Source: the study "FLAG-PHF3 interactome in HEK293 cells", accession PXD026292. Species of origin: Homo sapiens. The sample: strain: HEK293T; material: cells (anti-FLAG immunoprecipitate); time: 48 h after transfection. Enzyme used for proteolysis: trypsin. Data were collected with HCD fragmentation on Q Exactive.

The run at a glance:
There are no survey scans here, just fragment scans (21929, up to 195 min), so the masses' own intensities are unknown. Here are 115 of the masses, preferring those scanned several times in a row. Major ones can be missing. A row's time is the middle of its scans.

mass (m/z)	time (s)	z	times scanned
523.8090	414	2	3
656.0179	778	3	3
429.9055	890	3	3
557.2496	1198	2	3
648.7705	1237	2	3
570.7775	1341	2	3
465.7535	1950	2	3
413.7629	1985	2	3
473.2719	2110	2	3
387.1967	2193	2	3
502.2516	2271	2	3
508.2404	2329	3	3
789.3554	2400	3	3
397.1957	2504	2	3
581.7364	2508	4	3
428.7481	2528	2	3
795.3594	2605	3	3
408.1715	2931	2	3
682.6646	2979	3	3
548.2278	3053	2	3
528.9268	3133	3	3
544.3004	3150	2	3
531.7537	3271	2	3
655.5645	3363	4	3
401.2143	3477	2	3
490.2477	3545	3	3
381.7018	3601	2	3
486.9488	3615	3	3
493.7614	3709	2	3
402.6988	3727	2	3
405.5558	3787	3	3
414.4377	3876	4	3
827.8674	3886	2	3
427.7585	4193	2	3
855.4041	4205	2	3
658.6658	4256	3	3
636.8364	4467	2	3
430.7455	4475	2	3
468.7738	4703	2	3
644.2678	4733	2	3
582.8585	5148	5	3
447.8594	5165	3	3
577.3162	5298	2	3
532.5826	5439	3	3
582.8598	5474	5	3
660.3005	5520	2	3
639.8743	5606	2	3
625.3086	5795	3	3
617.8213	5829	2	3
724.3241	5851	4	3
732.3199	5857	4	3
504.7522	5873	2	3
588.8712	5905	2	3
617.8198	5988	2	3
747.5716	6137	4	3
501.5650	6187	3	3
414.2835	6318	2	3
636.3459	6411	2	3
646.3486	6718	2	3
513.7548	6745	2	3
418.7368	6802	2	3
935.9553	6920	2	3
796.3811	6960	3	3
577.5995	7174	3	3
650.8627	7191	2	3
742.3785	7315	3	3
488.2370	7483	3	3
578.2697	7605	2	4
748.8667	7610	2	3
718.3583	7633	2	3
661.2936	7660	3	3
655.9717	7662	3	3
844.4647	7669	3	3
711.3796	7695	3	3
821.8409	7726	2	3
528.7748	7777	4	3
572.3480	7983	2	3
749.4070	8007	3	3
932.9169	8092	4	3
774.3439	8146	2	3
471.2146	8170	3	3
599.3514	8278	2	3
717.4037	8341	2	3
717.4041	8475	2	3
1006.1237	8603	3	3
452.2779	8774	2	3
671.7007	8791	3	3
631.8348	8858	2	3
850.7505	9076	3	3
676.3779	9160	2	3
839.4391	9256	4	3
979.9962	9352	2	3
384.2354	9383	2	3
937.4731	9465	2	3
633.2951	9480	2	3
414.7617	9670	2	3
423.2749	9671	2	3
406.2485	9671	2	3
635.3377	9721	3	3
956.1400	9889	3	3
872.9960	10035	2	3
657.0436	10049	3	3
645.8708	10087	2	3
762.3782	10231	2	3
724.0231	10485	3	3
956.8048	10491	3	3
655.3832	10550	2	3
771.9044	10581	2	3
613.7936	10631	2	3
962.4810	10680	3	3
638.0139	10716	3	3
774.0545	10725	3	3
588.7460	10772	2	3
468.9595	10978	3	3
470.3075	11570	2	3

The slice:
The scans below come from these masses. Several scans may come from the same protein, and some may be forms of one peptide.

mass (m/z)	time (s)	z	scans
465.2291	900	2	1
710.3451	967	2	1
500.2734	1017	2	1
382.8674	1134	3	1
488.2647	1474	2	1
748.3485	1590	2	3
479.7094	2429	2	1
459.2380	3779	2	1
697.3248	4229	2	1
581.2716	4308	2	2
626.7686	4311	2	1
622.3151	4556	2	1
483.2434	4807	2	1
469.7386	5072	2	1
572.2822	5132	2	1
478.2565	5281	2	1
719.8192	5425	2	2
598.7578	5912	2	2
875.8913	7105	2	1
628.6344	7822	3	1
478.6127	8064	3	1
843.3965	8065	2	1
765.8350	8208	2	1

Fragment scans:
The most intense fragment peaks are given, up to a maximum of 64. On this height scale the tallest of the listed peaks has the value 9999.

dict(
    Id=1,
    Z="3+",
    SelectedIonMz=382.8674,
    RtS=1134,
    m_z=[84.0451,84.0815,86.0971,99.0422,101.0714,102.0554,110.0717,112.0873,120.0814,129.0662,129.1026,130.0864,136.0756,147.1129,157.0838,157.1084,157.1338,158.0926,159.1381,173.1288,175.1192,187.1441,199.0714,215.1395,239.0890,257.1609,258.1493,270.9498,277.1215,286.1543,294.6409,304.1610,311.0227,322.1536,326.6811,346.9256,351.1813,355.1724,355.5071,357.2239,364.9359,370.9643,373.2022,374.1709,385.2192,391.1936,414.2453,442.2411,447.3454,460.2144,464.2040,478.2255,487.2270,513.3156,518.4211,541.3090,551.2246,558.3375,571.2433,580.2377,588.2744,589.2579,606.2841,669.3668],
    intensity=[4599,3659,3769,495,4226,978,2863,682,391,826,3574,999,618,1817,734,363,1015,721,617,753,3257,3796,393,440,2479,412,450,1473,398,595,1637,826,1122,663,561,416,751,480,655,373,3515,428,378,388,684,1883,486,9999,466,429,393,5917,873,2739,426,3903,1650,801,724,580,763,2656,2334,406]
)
Peak identities: 175.1192 -> y1 +R, 304.1610 -> y2 +E, 391.1936 -> y3 +S, 478.2255 -> y4 +S, 606.2841 -> y5 +Q, 286.1543 -> b2 +RE, 385.2192 -> b3 +V, 442.2411 -> b4 +G, 541.3090 -> b5 +V, 669.3668 -> b6 +Q, 157.1084 -> y1-H2O, 158.0926 -> y1-NH3, 374.1709 -> y3-NH3, 460.2144 -> y4-H2O, 588.2744 -> y5-H2O, 589.2579 -> y5-NH3, 294.6409 -> y5-H2O++, 357.2239 -> a3, 414.2453 -> a4, 513.3156 -> a5, 84.0451 -> E-H2O immonium, 101.0714 -> Q immonium, 102.0554 -> E immonium, 112.0873 -> R-NH3 immonium
Match: REVGVQSSER, almost certain

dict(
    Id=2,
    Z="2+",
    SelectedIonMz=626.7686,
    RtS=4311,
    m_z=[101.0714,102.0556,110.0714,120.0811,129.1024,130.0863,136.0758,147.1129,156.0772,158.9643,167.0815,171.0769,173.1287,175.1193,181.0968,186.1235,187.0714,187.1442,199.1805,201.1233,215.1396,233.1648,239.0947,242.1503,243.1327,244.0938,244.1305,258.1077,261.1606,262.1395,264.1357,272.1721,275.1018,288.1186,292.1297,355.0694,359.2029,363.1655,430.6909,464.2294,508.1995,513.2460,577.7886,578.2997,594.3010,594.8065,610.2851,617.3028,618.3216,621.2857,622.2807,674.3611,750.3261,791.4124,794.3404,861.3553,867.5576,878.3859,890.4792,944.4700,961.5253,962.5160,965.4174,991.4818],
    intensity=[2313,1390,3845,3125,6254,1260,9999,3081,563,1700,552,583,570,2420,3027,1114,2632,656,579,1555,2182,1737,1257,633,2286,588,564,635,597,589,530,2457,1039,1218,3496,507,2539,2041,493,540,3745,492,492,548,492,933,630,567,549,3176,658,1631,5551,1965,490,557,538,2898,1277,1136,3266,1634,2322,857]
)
Peak identities: 175.1193 -> y1 +R, 272.1721 -> y2 +P, 359.2029 -> y3 +S, 508.1995 -> y4 +C[Methylthio], 621.2857 -> y5 +I, 750.3261 -> y6 +E, 878.3859 -> y7 +Q, 965.4174 -> y8 +S, 187.0714 -> b2 +AD, 288.1186 -> b3 +T, 861.3553 -> y7-NH3, 430.6909 -> y7-H2O++, 101.0714 -> Q immonium, 102.0556 -> E immonium
Match: ADTSQEIC[Methylthio]SPR, almost certain

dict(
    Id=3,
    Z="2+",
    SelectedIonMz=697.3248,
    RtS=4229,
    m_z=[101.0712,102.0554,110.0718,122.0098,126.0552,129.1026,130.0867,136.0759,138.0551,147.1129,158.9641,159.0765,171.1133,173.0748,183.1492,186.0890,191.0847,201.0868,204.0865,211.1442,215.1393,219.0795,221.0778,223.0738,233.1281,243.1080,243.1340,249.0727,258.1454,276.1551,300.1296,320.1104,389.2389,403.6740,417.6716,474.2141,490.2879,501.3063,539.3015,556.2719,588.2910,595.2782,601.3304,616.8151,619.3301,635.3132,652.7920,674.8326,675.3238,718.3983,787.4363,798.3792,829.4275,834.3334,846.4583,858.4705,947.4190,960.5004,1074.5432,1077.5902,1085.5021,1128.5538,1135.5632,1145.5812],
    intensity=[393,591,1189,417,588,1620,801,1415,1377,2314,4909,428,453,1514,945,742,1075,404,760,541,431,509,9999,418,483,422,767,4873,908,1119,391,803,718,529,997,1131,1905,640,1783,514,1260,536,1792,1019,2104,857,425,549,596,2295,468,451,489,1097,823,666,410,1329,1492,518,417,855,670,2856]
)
Peak identities: 147.1129 -> y1 +K, 276.1551 -> y2 +E, 389.2389 -> y3 +L, 490.2879 -> y4 +T, 619.3301 -> y5 +E, 718.3983 -> y6 +V, 846.4583 -> y7 +Q, 960.5004 -> y8 +N, 1074.5432 -> y9 +N, 1145.5812 -> y10 +A, 249.0727 -> b2 +C[Methylthio]V, 320.1104 -> b3 +A, 129.1026 -> y1-H2O, 130.0867 -> y1-NH3, 258.1454 -> y2-H2O, 829.4275 -> y7-NH3, 1128.5538 -> y10-NH3, 122.0098 -> a1, 221.0778 -> a2, 171.1133 -> internal VA, 186.0890 -> internal AN, 215.1393 -> internal TL, 243.1080 -> internal NQ, 243.1340 -> internal LE, 300.1296 -> internal ANN, 101.0712 -> Q immonium, 102.0554 -> E immonium
Match: C[Methylthio]VANNQVETLEK, almost certain

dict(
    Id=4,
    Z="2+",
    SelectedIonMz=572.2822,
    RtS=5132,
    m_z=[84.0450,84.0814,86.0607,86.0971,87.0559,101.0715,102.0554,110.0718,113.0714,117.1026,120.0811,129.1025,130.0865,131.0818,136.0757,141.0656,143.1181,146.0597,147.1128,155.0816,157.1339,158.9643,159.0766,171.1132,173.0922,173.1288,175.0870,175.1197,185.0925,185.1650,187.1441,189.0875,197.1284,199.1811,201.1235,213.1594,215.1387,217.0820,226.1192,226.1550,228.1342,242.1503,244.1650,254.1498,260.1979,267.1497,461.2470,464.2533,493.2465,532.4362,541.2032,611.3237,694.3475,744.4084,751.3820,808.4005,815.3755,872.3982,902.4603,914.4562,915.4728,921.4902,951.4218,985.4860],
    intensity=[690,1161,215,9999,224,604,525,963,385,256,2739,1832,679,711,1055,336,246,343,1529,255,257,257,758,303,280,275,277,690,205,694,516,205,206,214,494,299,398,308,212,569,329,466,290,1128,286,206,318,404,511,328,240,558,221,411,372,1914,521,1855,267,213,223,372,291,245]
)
Peak identities: 147.1128 -> y1 +K, 260.1979 -> y2 +L, 464.2533 -> y4 +GM[Oxidation], 611.3237 -> y5 +F, 815.3755 -> y7 +GM[Oxidation], 872.3982 -> y8 +G, 985.4860 -> y9 +L, 493.2465 -> y9++, 159.0766 -> b2 +GT, 129.1025 -> y1-H2O, 130.0865 -> y1-NH3, 751.3820 -> y7-CH4SO, 808.4005 -> y8-CH4SO, 921.4902 -> y9-CH4SO, 461.2470 -> y9-CH4SO++, 141.0656 -> b2-H2O, 254.1498 -> b3-H2O, 131.0818 -> a2, 244.1650 -> a3, 143.1181 -> internal LG-CO, 171.1132 -> internal LG, 187.1441 -> internal TL-CO, 197.1284 -> internal TL-H2O, 215.1387 -> internal TL, 228.1342 -> internal LGG, 84.0814 -> K-NH3 immonium, 86.0971 -> L/I immonium, 120.0811 -> F immonium
Match: GTLGGM[Oxidation]FGM[Oxidation]LK, almost certain

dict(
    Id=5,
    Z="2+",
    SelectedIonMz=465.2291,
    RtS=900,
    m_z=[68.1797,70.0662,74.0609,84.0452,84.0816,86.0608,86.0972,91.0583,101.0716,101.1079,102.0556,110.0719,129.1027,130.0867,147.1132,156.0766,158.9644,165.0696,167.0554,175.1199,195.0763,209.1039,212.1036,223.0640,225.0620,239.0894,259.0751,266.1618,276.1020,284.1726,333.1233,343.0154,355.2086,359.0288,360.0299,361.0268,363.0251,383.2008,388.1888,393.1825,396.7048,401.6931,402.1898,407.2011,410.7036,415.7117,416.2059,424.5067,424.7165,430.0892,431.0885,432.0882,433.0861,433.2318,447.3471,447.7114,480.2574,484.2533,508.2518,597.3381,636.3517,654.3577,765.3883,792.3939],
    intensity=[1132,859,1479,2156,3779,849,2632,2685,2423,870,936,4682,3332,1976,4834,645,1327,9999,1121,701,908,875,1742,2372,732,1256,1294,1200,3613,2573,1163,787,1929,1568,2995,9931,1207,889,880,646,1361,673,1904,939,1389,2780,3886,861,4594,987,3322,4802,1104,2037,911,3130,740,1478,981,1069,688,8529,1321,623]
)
Peak identities: 147.1132 -> y1 +K, 284.1726 -> y2 +H, 355.2086 -> y3 +A, 484.2533 -> y4 +E, 597.3381 -> y5 +L, 654.3577 -> y6 +G, 276.1020 -> b2 +M[Oxidation]Q, 333.1233 -> b3 +G, 129.1027 -> y1-H2O, 130.0867 -> y1-NH3, 266.1618 -> y2-H2O, 636.3517 -> y6-H2O, 765.3883 -> y7-NH3, 383.2008 -> y7-NH3++, 212.1036 -> b2-CH4SO, 259.0751 -> b2-NH3, 433.2318 -> parent-CH4SO++, 84.0452 -> E-H2O immonium, 84.0816 -> K-NH3 immonium, 86.0972 -> L/I immonium, 101.0716 -> Q immonium, 101.1079 -> K immonium, 102.0556 -> E immonium, 110.0719 -> H immonium
Match: M[Oxidation]QGLEAHK, almost certain

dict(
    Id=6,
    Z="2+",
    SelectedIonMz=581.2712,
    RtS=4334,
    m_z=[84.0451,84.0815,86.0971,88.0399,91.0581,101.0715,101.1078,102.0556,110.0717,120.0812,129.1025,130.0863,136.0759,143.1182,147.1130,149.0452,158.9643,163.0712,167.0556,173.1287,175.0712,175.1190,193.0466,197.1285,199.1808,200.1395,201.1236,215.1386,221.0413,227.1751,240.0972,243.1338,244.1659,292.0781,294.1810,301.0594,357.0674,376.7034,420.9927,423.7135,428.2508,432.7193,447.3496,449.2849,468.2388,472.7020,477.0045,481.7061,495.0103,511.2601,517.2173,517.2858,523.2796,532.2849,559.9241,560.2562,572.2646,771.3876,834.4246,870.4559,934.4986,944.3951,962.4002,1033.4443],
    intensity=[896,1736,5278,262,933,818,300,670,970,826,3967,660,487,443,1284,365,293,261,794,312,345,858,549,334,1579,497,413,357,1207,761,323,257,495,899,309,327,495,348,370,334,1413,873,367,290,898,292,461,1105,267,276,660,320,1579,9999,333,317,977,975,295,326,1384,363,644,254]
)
Peak identities: 147.1130 -> y1 +K, 428.2508 -> y4 +PPS, 771.3876 -> y7 +DVE, 870.4559 -> y8 +V, 221.0413 -> b2 +C[Methylthio]A, 292.0781 -> b3 +A, 129.1025 -> y1-H2O, 130.0863 -> y1-NH3, 193.0466 -> a2, 572.2646 -> parent-H2O++, 84.0451 -> E-H2O immonium, 84.0815 -> K-NH3 immonium, 88.0399 -> D immonium, 101.1078 -> K immonium, 102.0556 -> E immonium
Match: C[Methylthio]AAVDVEPPSK, about even

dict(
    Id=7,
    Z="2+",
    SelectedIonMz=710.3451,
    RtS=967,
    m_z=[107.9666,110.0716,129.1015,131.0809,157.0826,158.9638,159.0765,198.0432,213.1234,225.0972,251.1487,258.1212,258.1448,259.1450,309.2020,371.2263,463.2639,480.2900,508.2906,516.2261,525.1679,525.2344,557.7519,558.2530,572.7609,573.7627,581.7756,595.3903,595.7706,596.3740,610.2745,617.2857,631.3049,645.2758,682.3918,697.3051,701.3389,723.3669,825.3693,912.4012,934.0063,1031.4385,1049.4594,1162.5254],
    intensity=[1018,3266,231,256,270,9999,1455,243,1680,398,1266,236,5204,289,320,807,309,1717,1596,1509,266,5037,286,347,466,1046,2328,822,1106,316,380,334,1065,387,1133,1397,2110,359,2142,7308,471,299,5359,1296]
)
Peak identities: 610.2745 -> y6, 697.3051 -> y7 +S, 825.3693 -> y8 +Q, 912.4012 -> y9 +S, 1049.4594 -> y10 +H, 525.2344 -> y10++, 1162.5254 -> y11 +L, 581.7756 -> y11++, 631.3049 -> y12++ +V, 159.0765 -> b2 +SA, 258.1448 -> b3 +V, 371.2263 -> b4 +L, 508.2906 -> b5 +H, 723.3669 -> b7 +SQ, 1031.4385 -> y10-H2O, 516.2261 -> y10-H2O++, 572.7609 -> y11-H2O++, 131.0809 -> a2, 480.2900 -> a5, 701.3389 -> parent-H2O++, 225.0972 -> internal HS, 251.1487 -> internal LH, 110.0716 -> H immonium
Match: SAVLHSQSSSSSSR, almost certain

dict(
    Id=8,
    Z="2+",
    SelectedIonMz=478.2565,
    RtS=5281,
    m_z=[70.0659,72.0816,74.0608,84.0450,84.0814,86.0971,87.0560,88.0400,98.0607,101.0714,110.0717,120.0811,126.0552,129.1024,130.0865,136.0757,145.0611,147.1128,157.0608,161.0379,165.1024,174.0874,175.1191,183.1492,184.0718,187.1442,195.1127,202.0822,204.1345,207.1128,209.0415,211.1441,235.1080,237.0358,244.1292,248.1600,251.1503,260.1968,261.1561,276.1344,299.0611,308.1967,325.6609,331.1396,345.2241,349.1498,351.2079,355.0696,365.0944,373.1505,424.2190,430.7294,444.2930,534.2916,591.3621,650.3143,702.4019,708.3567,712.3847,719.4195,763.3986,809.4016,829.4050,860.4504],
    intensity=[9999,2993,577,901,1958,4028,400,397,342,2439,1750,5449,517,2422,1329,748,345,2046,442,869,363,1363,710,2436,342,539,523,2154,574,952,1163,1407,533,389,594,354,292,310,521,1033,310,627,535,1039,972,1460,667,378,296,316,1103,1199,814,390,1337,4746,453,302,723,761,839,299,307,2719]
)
Peak identities: 147.1128 -> y1 +K, 248.1600 -> y2 +T, 712.3847 -> y6, 145.0611 -> b2 +SG, 244.1292 -> b3 +V, 708.3567 -> b7, 809.4016 -> b8 +T, 129.1024 -> y1-H2O, 130.0865 -> y1-NH3, 72.0816 -> V immonium, 74.0608 -> T immonium, 84.0814 -> K-NH3 immonium, 86.0971 -> L/I immonium
Match: SGVLDTLTK plus a sodium ion in place of a proton (+21.982 Da), site not determined, less likely

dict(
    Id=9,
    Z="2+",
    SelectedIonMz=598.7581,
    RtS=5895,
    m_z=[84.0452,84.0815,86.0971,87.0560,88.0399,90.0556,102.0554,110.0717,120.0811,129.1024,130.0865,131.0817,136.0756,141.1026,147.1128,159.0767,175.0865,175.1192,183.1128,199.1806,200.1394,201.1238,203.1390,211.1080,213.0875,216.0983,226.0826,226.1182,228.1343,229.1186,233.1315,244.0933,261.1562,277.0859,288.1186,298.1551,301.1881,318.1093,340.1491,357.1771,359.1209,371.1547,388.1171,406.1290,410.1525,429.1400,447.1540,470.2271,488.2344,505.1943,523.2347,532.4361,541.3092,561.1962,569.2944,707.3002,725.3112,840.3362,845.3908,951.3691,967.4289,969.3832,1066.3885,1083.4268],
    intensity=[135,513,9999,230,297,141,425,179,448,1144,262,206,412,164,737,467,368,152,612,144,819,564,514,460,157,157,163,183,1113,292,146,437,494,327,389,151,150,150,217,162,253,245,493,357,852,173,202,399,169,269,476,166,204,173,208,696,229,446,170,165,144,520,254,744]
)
Peak identities: -
Match: unknown

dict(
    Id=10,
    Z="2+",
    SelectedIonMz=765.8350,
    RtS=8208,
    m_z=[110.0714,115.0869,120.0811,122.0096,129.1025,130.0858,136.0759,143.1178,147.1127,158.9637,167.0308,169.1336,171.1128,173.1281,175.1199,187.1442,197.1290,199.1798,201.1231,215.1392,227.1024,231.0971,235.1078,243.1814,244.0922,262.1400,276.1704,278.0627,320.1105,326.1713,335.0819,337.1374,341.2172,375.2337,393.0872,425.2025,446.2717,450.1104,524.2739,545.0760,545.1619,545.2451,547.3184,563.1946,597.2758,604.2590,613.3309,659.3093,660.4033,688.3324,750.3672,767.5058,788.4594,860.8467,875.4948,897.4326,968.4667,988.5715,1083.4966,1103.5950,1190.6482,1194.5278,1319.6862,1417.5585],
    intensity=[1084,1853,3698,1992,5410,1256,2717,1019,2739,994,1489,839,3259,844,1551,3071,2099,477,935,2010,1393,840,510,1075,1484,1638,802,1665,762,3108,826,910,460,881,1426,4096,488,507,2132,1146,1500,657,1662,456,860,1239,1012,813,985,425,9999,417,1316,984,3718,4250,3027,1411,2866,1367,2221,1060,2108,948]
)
Peak identities: 147.1127 -> y1 +K, 262.1400 -> y2 +D, 425.2025 -> y3 +Y, 524.2739 -> y4 +V, 750.3672 -> y6 +PE, 897.4326 -> y7 +F, 968.4667 -> y8 +A, 1083.4966 -> y9 +D, 1417.5585 -> y12 +GC[Methylthio]Q, 171.1128 -> b2 +LG, 320.1105 -> b3 +C[Methylthio], 563.1946 -> b5 +QD, 129.1025 -> y1-H2O, 130.0858 -> y1-NH3, 1194.5278 -> y10-NH3, 597.2758 -> y10-H2O++, 143.1178 -> a2, 227.1024 -> internal PE, 244.0922 -> internal QD, 278.0627 -> internal C[Methylthio]Q, 326.1713 -> internal PEV, 335.0819 -> internal GC[Methylthio]Q, 393.0872 -> internal C[Methylthio]QD, 450.1104 -> internal GC[Methylthio]QD, 604.2590 -> internal PEVYD, 120.0811 -> F immonium, 136.0759 -> Y immonium
Match: LGC[Methylthio]QDAFPEVYDK, almost certain

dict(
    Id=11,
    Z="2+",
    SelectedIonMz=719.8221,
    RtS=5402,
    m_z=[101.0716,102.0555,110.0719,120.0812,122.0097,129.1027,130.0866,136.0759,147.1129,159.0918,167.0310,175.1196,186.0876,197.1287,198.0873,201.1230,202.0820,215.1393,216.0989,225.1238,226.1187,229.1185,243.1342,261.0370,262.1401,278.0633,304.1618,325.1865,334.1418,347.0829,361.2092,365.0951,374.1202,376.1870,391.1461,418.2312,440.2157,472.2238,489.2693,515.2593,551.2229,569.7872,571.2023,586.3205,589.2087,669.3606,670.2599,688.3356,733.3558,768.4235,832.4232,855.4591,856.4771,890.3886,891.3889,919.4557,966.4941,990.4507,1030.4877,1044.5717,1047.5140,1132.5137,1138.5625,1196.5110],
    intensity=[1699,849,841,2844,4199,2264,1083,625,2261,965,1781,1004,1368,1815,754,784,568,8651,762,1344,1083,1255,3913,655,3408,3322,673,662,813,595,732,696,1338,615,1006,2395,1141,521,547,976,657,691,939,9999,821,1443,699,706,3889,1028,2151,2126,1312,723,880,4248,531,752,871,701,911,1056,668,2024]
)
Peak identities: 147.1129 -> y1 +K, 262.1401 -> y2 +D, 361.2092 -> y3 +V, 418.2312 -> y4 +G, 489.2693 -> y5 +A, 586.3205 -> y6 +P, 733.3558 -> y7 +M[Oxidation], 832.4232 -> y8 +V, 919.4557 -> y9 +S, 1047.5140 -> y10 +Q, 1196.5110 -> y11 +C[Methylthio], 243.1342 -> b2 +EL, 129.1027 -> y1-H2O, 130.0866 -> y1-NH3, 669.3606 -> y7-CH4SO, 768.4235 -> y8-CH4SO, 855.4591 -> y9-CH4SO, 1030.4877 -> y10-NH3, 515.2593 -> y10-H2O++, 1132.5137 -> y11-CH4SO, 225.1238 -> b2-H2O, 374.1202 -> b3-H2O, 589.2087 -> b5-H2O, 102.0555 -> a1, 215.1393 -> a2, 198.0873 -> internal QS-H2O, 216.0989 -> internal QS, 226.1187 -> internal PAG, 278.0633 -> internal C[Methylthio]Q, 325.1865 -> internal PAGV, 334.1418 -> internal SVM[Oxidation], 347.0829 -> internal C[Methylthio]QS-H2O, 365.0951 -> internal C[Methylthio]QS, 391.1461 -> internal LC[Methylthio]Q, 440.2157 -> internal PAGVD, 101.0716 -> Q immonium
Match: ELC[Methylthio]QSVM[Oxidation]PAGVDK, almost certain

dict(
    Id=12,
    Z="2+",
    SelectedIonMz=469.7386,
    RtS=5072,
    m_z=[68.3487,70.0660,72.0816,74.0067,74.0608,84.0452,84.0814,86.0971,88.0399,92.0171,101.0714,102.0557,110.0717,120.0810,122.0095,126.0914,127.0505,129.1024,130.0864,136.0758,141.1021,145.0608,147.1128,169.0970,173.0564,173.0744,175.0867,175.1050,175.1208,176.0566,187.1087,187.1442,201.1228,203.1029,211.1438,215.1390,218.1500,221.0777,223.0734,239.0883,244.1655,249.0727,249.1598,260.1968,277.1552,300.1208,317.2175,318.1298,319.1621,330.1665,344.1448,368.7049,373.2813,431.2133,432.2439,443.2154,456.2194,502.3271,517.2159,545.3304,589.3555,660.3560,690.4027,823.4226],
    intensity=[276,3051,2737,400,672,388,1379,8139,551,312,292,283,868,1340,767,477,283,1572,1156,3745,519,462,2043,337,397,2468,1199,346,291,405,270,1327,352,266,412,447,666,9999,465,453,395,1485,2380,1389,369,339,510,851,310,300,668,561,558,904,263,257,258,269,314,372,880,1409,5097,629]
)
Peak identities: 147.1128 -> y1 +K, 260.1968 -> y2 +L, 373.2813 -> y3 +L, 502.3271 -> y4 +E, 589.3555 -> y5 +S, 690.4027 -> y6 +T, 249.0727 -> b2 +C[Methylthio]V, 129.1024 -> y1-H2O, 130.0864 -> y1-NH3, 122.0095 -> a1, 221.0777 -> a2, 201.1228 -> internal VT, 300.1208 -> internal TSE-H2O, 318.1298 -> internal TSE, 330.1665 -> internal SEL, 431.2133 -> internal TSEL, 72.0816 -> V immonium, 74.0608 -> T immonium, 84.0452 -> E-H2O immonium, 84.0814 -> K-NH3 immonium, 86.0971 -> L/I immonium, 102.0557 -> E immonium
Match: C[Methylthio]VTSELLK, almost certain
Another precursor seems to contribute: LYDIDVAK (2+), giving 218.1500 -> y2, 277.1552 -> b2, 317.2175 -> y3, 432.2439 -> y4, 545.3304 -> y5, 660.3560 -> y6, 823.4226 -> y7

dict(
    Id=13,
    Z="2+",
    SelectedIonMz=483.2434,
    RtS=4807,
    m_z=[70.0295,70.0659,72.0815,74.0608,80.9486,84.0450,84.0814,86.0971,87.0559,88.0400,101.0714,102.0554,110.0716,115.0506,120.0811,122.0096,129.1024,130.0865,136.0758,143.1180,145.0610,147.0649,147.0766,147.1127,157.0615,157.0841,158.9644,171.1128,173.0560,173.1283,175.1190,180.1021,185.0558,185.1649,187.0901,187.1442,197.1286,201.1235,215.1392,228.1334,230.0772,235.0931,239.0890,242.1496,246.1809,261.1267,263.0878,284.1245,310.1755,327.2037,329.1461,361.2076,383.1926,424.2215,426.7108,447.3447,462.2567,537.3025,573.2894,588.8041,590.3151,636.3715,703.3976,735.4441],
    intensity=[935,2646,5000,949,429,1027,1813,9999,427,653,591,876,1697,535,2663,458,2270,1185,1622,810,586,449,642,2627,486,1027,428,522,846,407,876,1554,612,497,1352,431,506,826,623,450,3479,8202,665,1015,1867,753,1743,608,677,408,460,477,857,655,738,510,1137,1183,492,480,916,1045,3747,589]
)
Peak identities: 147.1127 -> y1 +K, 246.1809 -> y2 +V, 361.2076 -> y3 +D, 462.2567 -> y4 +T, 590.3151 -> y5 +Q, 703.3976 -> y6 +L, 263.0878 -> b2 +C[Methylthio]I, 129.1024 -> y1-H2O, 130.0865 -> y1-NH3, 573.2894 -> y5-NH3, 122.0096 -> a1, 235.0931 -> a2, 242.1496 -> internal LQ, 72.0815 -> V immonium, 74.0608 -> T immonium, 84.0450 -> Q-NH3 immonium, 84.0814 -> K-NH3 immonium, 86.0971 -> L/I immonium, 88.0400 -> D immonium, 101.0714 -> Q immonium
Match: C[Methylthio]ILQTDVK, almost certain

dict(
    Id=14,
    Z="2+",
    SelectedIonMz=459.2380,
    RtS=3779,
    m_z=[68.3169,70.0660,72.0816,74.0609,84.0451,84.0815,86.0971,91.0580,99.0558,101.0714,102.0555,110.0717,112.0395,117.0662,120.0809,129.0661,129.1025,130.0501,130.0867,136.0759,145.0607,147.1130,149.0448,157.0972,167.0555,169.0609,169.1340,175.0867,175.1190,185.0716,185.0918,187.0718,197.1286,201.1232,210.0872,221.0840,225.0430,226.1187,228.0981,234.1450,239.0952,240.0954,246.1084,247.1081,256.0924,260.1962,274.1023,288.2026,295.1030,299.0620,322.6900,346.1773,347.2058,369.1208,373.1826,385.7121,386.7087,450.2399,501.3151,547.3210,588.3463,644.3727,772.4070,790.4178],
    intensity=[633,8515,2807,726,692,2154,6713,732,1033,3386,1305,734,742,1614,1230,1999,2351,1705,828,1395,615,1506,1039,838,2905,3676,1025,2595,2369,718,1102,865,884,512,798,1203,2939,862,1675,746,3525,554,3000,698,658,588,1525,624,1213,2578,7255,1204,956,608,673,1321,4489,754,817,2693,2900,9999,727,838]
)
Peak identities: 175.1190 -> y1 +R, 347.2058 -> y3 +TA, 547.3210 -> y5 +SL, 644.3727 -> y6 +P, 322.6900 -> y6++, 130.0501 -> b1 +[Acetyl]-S, 187.0718 -> b2 +G, 274.1023 -> b3 +S, 385.7121 -> y8-H2O++, 169.0609 -> b2-H2O, 256.0924 -> b3-H2O, 102.0555 -> a1, 246.1084 -> a3, 117.0662 -> internal GS-CO, 145.0607 -> internal GS, 157.0972 -> internal SP-CO, 185.0918 -> internal SP, 201.1232 -> internal SL, 70.0660 -> P immonium, 74.0609 -> T immonium, 86.0971 -> L/I immonium
Match: [Acetyl]-SGSPSLTAR, almost certain

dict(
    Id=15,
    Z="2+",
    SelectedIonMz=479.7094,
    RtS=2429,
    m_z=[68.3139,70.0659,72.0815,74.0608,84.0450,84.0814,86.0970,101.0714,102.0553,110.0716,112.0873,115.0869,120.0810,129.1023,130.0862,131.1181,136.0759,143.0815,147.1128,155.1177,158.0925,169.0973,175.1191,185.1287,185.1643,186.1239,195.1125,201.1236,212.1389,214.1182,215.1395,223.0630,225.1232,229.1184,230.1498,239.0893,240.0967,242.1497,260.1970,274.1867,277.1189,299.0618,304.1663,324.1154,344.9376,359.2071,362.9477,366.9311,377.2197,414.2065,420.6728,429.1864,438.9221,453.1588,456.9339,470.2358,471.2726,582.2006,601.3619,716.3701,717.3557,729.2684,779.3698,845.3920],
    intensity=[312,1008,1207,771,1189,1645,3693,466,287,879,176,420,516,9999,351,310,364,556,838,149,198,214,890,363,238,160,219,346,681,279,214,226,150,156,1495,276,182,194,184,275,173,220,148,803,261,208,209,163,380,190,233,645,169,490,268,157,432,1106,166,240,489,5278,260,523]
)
Peak identities: 175.1191 -> y1 +R, 324.1154 -> y2 +C[Methylthio], 453.1588 -> y3 +E, 582.2006 -> y4 +E, 729.2684 -> y5 +F, 429.1864 -> y6++ +K, 230.1498 -> b2 +TK, 377.2197 -> b3 +F, 158.0925 -> y1-NH3, 420.6728 -> y6-NH3++, 212.1389 -> b2-H2O, 359.2071 -> b3-H2O, 74.0608 -> a1, 84.0450 -> E-H2O immonium, 84.0814 -> K-NH3 immonium, 102.0553 -> E immonium, 112.0873 -> R-NH3 immonium, 120.0810 -> F immonium
Match: TKFEEC[Methylthio]R, almost certain

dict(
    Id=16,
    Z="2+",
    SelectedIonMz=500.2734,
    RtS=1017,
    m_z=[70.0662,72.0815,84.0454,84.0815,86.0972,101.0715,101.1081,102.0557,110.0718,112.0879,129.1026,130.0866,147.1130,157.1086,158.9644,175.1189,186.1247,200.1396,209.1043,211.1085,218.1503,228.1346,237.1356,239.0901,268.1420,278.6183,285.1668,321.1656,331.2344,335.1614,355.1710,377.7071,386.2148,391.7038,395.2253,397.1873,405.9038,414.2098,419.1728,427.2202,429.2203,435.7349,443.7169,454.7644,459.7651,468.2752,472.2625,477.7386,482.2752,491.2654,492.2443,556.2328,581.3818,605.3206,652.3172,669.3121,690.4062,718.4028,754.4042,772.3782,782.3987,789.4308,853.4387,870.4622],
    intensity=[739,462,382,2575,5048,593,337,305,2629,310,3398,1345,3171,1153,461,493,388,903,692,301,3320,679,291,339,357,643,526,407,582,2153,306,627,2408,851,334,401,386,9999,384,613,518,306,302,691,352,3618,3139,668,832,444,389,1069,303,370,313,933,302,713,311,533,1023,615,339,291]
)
Peak identities: 147.1130 -> y1 +K, 218.1503 -> y2 +A, 331.2344 -> y3 +I, 581.3818 -> y5 +HL, 419.1728 -> b3 +M[Oxidation]RD, 556.2328 -> b4 +H, 278.6183 -> b4++, 669.3121 -> b5 +L, 335.1614 -> b5++, 782.3987 -> b6 +I, 391.7038 -> b6++, 853.4387 -> b7 +A, 427.2202 -> b7++, 129.1026 -> y1-H2O, 130.0866 -> y1-NH3, 200.1396 -> y2-H2O, 355.1710 -> b3-CH4SO, 605.3206 -> b5-CH4SO, 718.4028 -> b6-CH4SO, 754.4042 -> a6, 468.2752 -> parent-CH4SO++, 491.2654 -> parent-H2O++, 84.0815 -> K-NH3 immonium, 86.0972 -> L/I immonium, 101.1081 -> K immonium, 110.0718 -> H immonium, 112.0879 -> R-NH3 immonium
Match: M[Oxidation]RDHLIAK, almost certain

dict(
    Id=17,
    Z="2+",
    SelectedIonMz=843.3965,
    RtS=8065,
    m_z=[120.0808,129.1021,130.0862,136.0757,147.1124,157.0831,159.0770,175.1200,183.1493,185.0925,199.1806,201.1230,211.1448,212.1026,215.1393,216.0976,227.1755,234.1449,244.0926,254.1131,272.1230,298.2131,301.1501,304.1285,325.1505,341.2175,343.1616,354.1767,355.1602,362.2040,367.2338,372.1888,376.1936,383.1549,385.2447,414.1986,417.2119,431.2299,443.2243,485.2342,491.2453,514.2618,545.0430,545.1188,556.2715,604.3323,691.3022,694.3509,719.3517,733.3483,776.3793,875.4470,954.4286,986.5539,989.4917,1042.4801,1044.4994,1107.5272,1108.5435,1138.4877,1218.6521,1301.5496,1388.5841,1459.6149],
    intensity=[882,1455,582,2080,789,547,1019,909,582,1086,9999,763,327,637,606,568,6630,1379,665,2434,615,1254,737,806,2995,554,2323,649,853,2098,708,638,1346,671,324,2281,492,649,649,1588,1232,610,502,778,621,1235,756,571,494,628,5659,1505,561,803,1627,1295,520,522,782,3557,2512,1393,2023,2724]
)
Peak identities: 147.1124 -> y1 +K, 234.1449 -> y2 +S, 362.2040 -> y4 +GA, 491.2453 -> y5 +E, 604.3323 -> y6 +I, 719.3517 -> y7 +D, 776.3793 -> y8 +G, 875.4470 -> y9 +V, 989.4917 -> y10 +N, 1138.4877 -> y11 +C[Methylthio], 1301.5496 -> y12 +Y, 1388.5841 -> y13 +S, 1459.6149 -> y14 +A, 227.1755 -> b2 +LI, 298.2131 -> b3 +A, 385.2447 -> b4 +S, 129.1021 -> y1-H2O, 130.0862 -> y1-NH3, 367.2338 -> b4-H2O, 199.1806 -> a2, 159.0770 -> internal AS, 216.0976 -> internal GAS, 272.1230 -> internal VGD, 136.0757 -> Y immonium
Match: LIASYC[Methylthio]NVGDIEGASK, almost certain

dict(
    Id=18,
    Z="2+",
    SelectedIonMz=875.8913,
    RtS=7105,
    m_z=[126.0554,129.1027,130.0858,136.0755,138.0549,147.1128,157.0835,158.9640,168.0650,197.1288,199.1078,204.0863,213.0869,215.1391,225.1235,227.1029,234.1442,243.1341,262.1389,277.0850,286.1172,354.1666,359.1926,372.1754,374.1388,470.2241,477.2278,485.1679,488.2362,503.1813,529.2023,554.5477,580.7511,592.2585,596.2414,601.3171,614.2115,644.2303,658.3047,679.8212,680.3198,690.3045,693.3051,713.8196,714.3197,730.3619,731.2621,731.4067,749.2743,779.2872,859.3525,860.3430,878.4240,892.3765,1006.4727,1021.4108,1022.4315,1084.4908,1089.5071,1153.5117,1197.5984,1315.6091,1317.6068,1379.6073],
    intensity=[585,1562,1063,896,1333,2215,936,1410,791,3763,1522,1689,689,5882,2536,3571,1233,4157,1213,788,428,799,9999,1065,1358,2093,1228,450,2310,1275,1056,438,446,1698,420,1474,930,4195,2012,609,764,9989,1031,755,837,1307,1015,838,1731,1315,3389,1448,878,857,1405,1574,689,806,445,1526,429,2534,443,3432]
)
Peak identities: 147.1128 -> y1 +K, 262.1389 -> y2 +D, 359.1926 -> y3 +P, 488.2362 -> y4 +E, 601.3171 -> y5 +I, 730.3619 -> y6 +E, 1006.4727 -> y8 +EF, 1153.5117 -> y9 +M[Oxidation], 1379.6073 -> y11 +PE, 690.3045 -> y11++, 243.1341 -> b2 +EL, 372.1754 -> b3 +E, 1021.4108 -> b8, 129.1027 -> y1-H2O, 130.0858 -> y1-NH3, 470.2241 -> y4-H2O, 1089.5071 -> y9-CH4SO, 1315.6091 -> y11-CH4SO, 658.3047 -> y11-CH4SO++, 225.1235 -> b2-H2O, 354.1666 -> b3-H2O, 215.1391 -> a2, 199.1078 -> internal EP-CO, 213.0869 -> internal PD, 227.1029 -> internal EP, 277.0850 -> internal EM[Oxidation], 374.1388 -> internal PEM[Oxidation], 503.1813 -> internal EPEM[Oxidation], 779.2872 -> internal PEM[Oxidation]EFE
Match: ELEPEM[Oxidation]EFEIEPDK, almost certain

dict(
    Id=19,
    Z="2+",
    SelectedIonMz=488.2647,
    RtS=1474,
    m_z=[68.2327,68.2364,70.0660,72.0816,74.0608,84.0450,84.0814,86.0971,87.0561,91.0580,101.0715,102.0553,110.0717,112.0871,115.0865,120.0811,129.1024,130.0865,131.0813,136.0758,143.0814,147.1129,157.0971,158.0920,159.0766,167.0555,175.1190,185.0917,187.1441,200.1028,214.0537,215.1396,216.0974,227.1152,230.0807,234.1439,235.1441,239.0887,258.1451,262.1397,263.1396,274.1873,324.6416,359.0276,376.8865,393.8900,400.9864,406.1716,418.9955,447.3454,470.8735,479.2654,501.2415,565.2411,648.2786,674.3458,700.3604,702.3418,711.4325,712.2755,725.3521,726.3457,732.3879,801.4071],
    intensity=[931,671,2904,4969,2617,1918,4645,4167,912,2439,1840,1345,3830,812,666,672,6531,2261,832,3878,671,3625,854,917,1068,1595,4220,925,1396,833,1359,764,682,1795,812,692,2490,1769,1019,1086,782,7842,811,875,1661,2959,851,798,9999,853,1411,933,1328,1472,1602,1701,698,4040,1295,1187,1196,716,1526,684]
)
Peak identities: 175.1190 -> y1 +R, 274.1873 -> y2 +V, 732.3879 -> y6, 702.3418 -> b6, 801.4071 -> b7 +V, 158.0920 -> y1-NH3, 227.1152 -> b2-NH3, 674.3458 -> a6, 72.0816 -> V immonium, 84.0450 -> E-H2O immonium, 86.0971 -> L/I immonium, 102.0553 -> E immonium, 112.0871 -> R-NH3 immonium
Match: SRIESEVR, highly likely

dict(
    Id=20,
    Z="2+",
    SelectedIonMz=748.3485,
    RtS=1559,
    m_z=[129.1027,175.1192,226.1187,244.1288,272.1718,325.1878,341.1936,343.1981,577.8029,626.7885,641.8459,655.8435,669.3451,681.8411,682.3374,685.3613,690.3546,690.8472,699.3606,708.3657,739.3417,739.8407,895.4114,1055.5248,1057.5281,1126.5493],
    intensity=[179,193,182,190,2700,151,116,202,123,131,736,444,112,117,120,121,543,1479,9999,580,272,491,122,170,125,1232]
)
Peak identities: -
Match: unknown

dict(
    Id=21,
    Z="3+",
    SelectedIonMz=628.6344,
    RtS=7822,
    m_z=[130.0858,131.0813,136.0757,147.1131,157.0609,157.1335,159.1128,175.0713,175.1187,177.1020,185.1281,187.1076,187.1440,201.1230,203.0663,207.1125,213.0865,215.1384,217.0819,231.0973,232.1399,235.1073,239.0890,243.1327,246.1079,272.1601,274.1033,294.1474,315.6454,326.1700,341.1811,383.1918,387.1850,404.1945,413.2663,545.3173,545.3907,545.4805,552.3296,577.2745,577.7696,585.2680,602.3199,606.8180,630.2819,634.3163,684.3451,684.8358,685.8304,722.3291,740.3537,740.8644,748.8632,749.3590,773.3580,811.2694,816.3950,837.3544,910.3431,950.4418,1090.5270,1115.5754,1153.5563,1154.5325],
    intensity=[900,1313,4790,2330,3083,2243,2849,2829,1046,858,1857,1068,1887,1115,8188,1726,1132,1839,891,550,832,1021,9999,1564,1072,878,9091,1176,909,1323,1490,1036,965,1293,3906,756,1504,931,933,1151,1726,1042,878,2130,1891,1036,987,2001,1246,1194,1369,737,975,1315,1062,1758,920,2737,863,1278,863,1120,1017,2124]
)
Peak identities: 147.1131 -> y1 +K, 294.1474 -> y2 +M[Oxidation], 585.2680 -> y4 +YQ, 722.3291 -> y5 +H, 837.3544 -> y6 +N[Deamidated], 950.4418 -> y7 +L, 1154.5325 -> y9 +GF, 577.7696 -> y9++, 634.3163 -> y10++ +L, 684.8358 -> y11++ +T, 749.3590 -> y12++ +E, 203.0663 -> b2 +SD, 274.1033 -> b3 +A, 387.1850 -> b4 +L, 130.0858 -> y1-NH3, 404.1945 -> y3-H2O, 773.3580 -> y6-CH4SO, 1090.5270 -> y9-CH4SO, 740.3537 -> y12-H2O++, 175.0713 -> a2, 246.1079 -> a3, 157.1335 -> internal AL-CO, 185.1281 -> internal AL, 187.1440 -> internal TL-CO, 213.0865 -> internal ET-H2O, 215.1384 -> internal TL, 231.0973 -> internal ET, 243.1327 -> internal LE, 272.1601 -> internal TLG, 136.0757 -> Y immonium
Match: SDALETLGFLN[Deamidated]HYQM[Oxidation]K, almost certain

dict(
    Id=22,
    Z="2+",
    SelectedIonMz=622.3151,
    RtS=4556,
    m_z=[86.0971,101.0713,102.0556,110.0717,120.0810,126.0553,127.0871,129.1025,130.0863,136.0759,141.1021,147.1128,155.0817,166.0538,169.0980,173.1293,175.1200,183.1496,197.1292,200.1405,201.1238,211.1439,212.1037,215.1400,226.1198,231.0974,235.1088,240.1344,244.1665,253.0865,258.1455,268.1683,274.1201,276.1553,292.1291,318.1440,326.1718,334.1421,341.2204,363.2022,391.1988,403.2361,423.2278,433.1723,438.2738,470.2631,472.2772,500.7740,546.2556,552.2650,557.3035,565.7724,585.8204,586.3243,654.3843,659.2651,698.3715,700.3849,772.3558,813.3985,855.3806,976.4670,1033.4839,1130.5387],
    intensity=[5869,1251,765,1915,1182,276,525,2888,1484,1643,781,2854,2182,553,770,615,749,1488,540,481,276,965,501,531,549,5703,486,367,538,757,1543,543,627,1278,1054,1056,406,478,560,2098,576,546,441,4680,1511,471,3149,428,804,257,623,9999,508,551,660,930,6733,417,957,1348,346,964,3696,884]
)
Peak identities: 147.1128 -> y1 +K, 276.1553 -> y2 +E, 472.2772 -> y4 +PV, 698.3715 -> y6 +PE, 813.3985 -> y7 +D, 976.4670 -> y8 +Y, 1033.4839 -> y9 +G, 1130.5387 -> y10 +P, 565.7724 -> y10++, 211.1439 -> b2 +IP, 268.1683 -> b3 +G, 546.2556 -> b5 +YD, 772.3558 -> b7 +PE, 129.1025 -> y1-H2O, 130.0863 -> y1-NH3, 258.1455 -> y2-H2O, 183.1496 -> a2, 127.0871 -> internal PG-CO, 155.0817 -> internal PG, 197.1292 -> internal PV, 318.1440 -> internal PGY, 326.1718 -> internal EPV, 433.1723 -> internal PGYD, 552.2650 -> internal PEPVE, 659.2651 -> internal PGYDPE, 86.0971 -> L/I immonium, 102.0556 -> E immonium, 136.0759 -> Y immonium
Match: IPGYDPEPVEK, almost certain

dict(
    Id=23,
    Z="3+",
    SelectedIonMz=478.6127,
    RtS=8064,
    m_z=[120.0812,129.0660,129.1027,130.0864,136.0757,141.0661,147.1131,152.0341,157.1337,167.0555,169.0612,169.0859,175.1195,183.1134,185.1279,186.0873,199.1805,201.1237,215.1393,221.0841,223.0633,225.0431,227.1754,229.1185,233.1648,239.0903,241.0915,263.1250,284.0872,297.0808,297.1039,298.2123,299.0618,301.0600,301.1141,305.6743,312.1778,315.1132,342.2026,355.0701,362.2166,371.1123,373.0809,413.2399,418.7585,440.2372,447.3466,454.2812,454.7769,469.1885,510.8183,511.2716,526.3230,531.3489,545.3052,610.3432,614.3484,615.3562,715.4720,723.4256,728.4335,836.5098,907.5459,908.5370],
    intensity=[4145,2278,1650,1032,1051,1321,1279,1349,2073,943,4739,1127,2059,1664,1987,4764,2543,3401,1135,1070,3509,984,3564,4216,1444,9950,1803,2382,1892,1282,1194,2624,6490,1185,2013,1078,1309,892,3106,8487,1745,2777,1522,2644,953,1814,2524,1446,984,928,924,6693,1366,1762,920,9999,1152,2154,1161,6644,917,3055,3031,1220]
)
Peak identities: 175.1195 -> y1 +R, 312.1778 -> y2 +H, 440.2372 -> y3 +Q, 511.2716 -> y4 +A, 610.3432 -> y5 +V, 305.6743 -> y5++, 723.4256 -> y6 +I, 362.2166 -> y6++, 836.5098 -> y7 +L, 418.7585 -> y7++, 907.5459 -> y8 +A, 454.2812 -> y8++, 510.8183 -> y9++ +L, 186.0873 -> b2 +GQ, 301.1141 -> b3 +D, 169.0612 -> b2-NH3, 284.0872 -> b3-NH3, 298.2123 -> internal LLA, 342.2026 -> internal DLL, 413.2399 -> internal DLLA
Match: GQDLLALIVAQHR, almost certain

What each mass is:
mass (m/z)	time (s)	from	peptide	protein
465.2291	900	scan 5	M[Oxidation]QGLEAHK	SLC25A1
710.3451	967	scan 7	SAVLHSQSSSSSSR	CHD1L
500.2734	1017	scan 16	M[Oxidation]RDHLIAK	SRPRA
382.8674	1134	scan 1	REVGVQSSER	NSRP1
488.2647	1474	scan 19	SRIESEVR	ZW10
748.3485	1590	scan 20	no label	-
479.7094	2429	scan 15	TKFEEC[Methylthio]R	RANBP1
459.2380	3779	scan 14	[Acetyl]-SGSPSLTAR	RBM10
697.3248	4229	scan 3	C[Methylthio]VANNQVETLEK	LRPPRC
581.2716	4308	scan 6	C[Methylthio]AAVDVEPPSK (uncertain)	SART3, if the peptide is right
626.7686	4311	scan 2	ADTSQEIC[Methylthio]SPR	NUP98
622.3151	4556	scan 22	IPGYDPEPVEK	NOM1
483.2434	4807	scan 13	C[Methylthio]ILQTDVK	NSRP1
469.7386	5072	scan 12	C[Methylthio]VTSELLK	EIF3G
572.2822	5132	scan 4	GTLGGM[Oxidation]FGM[Oxidation]LK	SRPRA
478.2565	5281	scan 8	SGVLDTLTK plus a sodium ion in place of a proton (+21.982 Da), site not determined (only a guess)	MYCBP, if the peptide is right
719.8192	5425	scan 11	ELC[Methylthio]QSVM[Oxidation]PAGVDK	NUP205
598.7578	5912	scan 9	no label	-
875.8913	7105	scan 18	ELEPEM[Oxidation]EFEIEPDK	PNN
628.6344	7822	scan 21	SDALETLGFLN[Deamidated]HYQM[Oxidation]K	HNRNPL
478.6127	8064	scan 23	GQDLLALIVAQHR	CHD1L
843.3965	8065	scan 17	LIASYC[Methylthio]NVGDIEGASK	LRPPRC
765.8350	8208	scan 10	LGC[Methylthio]QDAFPEVYDK	DHCR24

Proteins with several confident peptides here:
- Scans 1 and 13: 2 peptides of Nuclear speckle splicing regulatory protein 1 (NSRP1, Q9H0G5). These scans cover residues 232-239 and 440-449 of its 558 residues.
- Scans 3 and 17: 2 peptides of Leucine-rich PPR motif-containing protein, mitochondrial (LRPPRC, P42704). These scans cover residues 203-218 and 930-941 of its 1394 residues.
- Scans 4 and 16: 2 peptides of Signal recognition particle receptor subunit alpha (SRPRA, P08240). These scans cover residues 315-325 and 345-352 of its 638 residues.
- Scans 7 and 23: 2 peptides of Chromodomain-helicase-DNA-binding protein 1-like (CHD1L, Q86WJ1). These scans cover residues 794-806 and 880-893 of its 897 residues.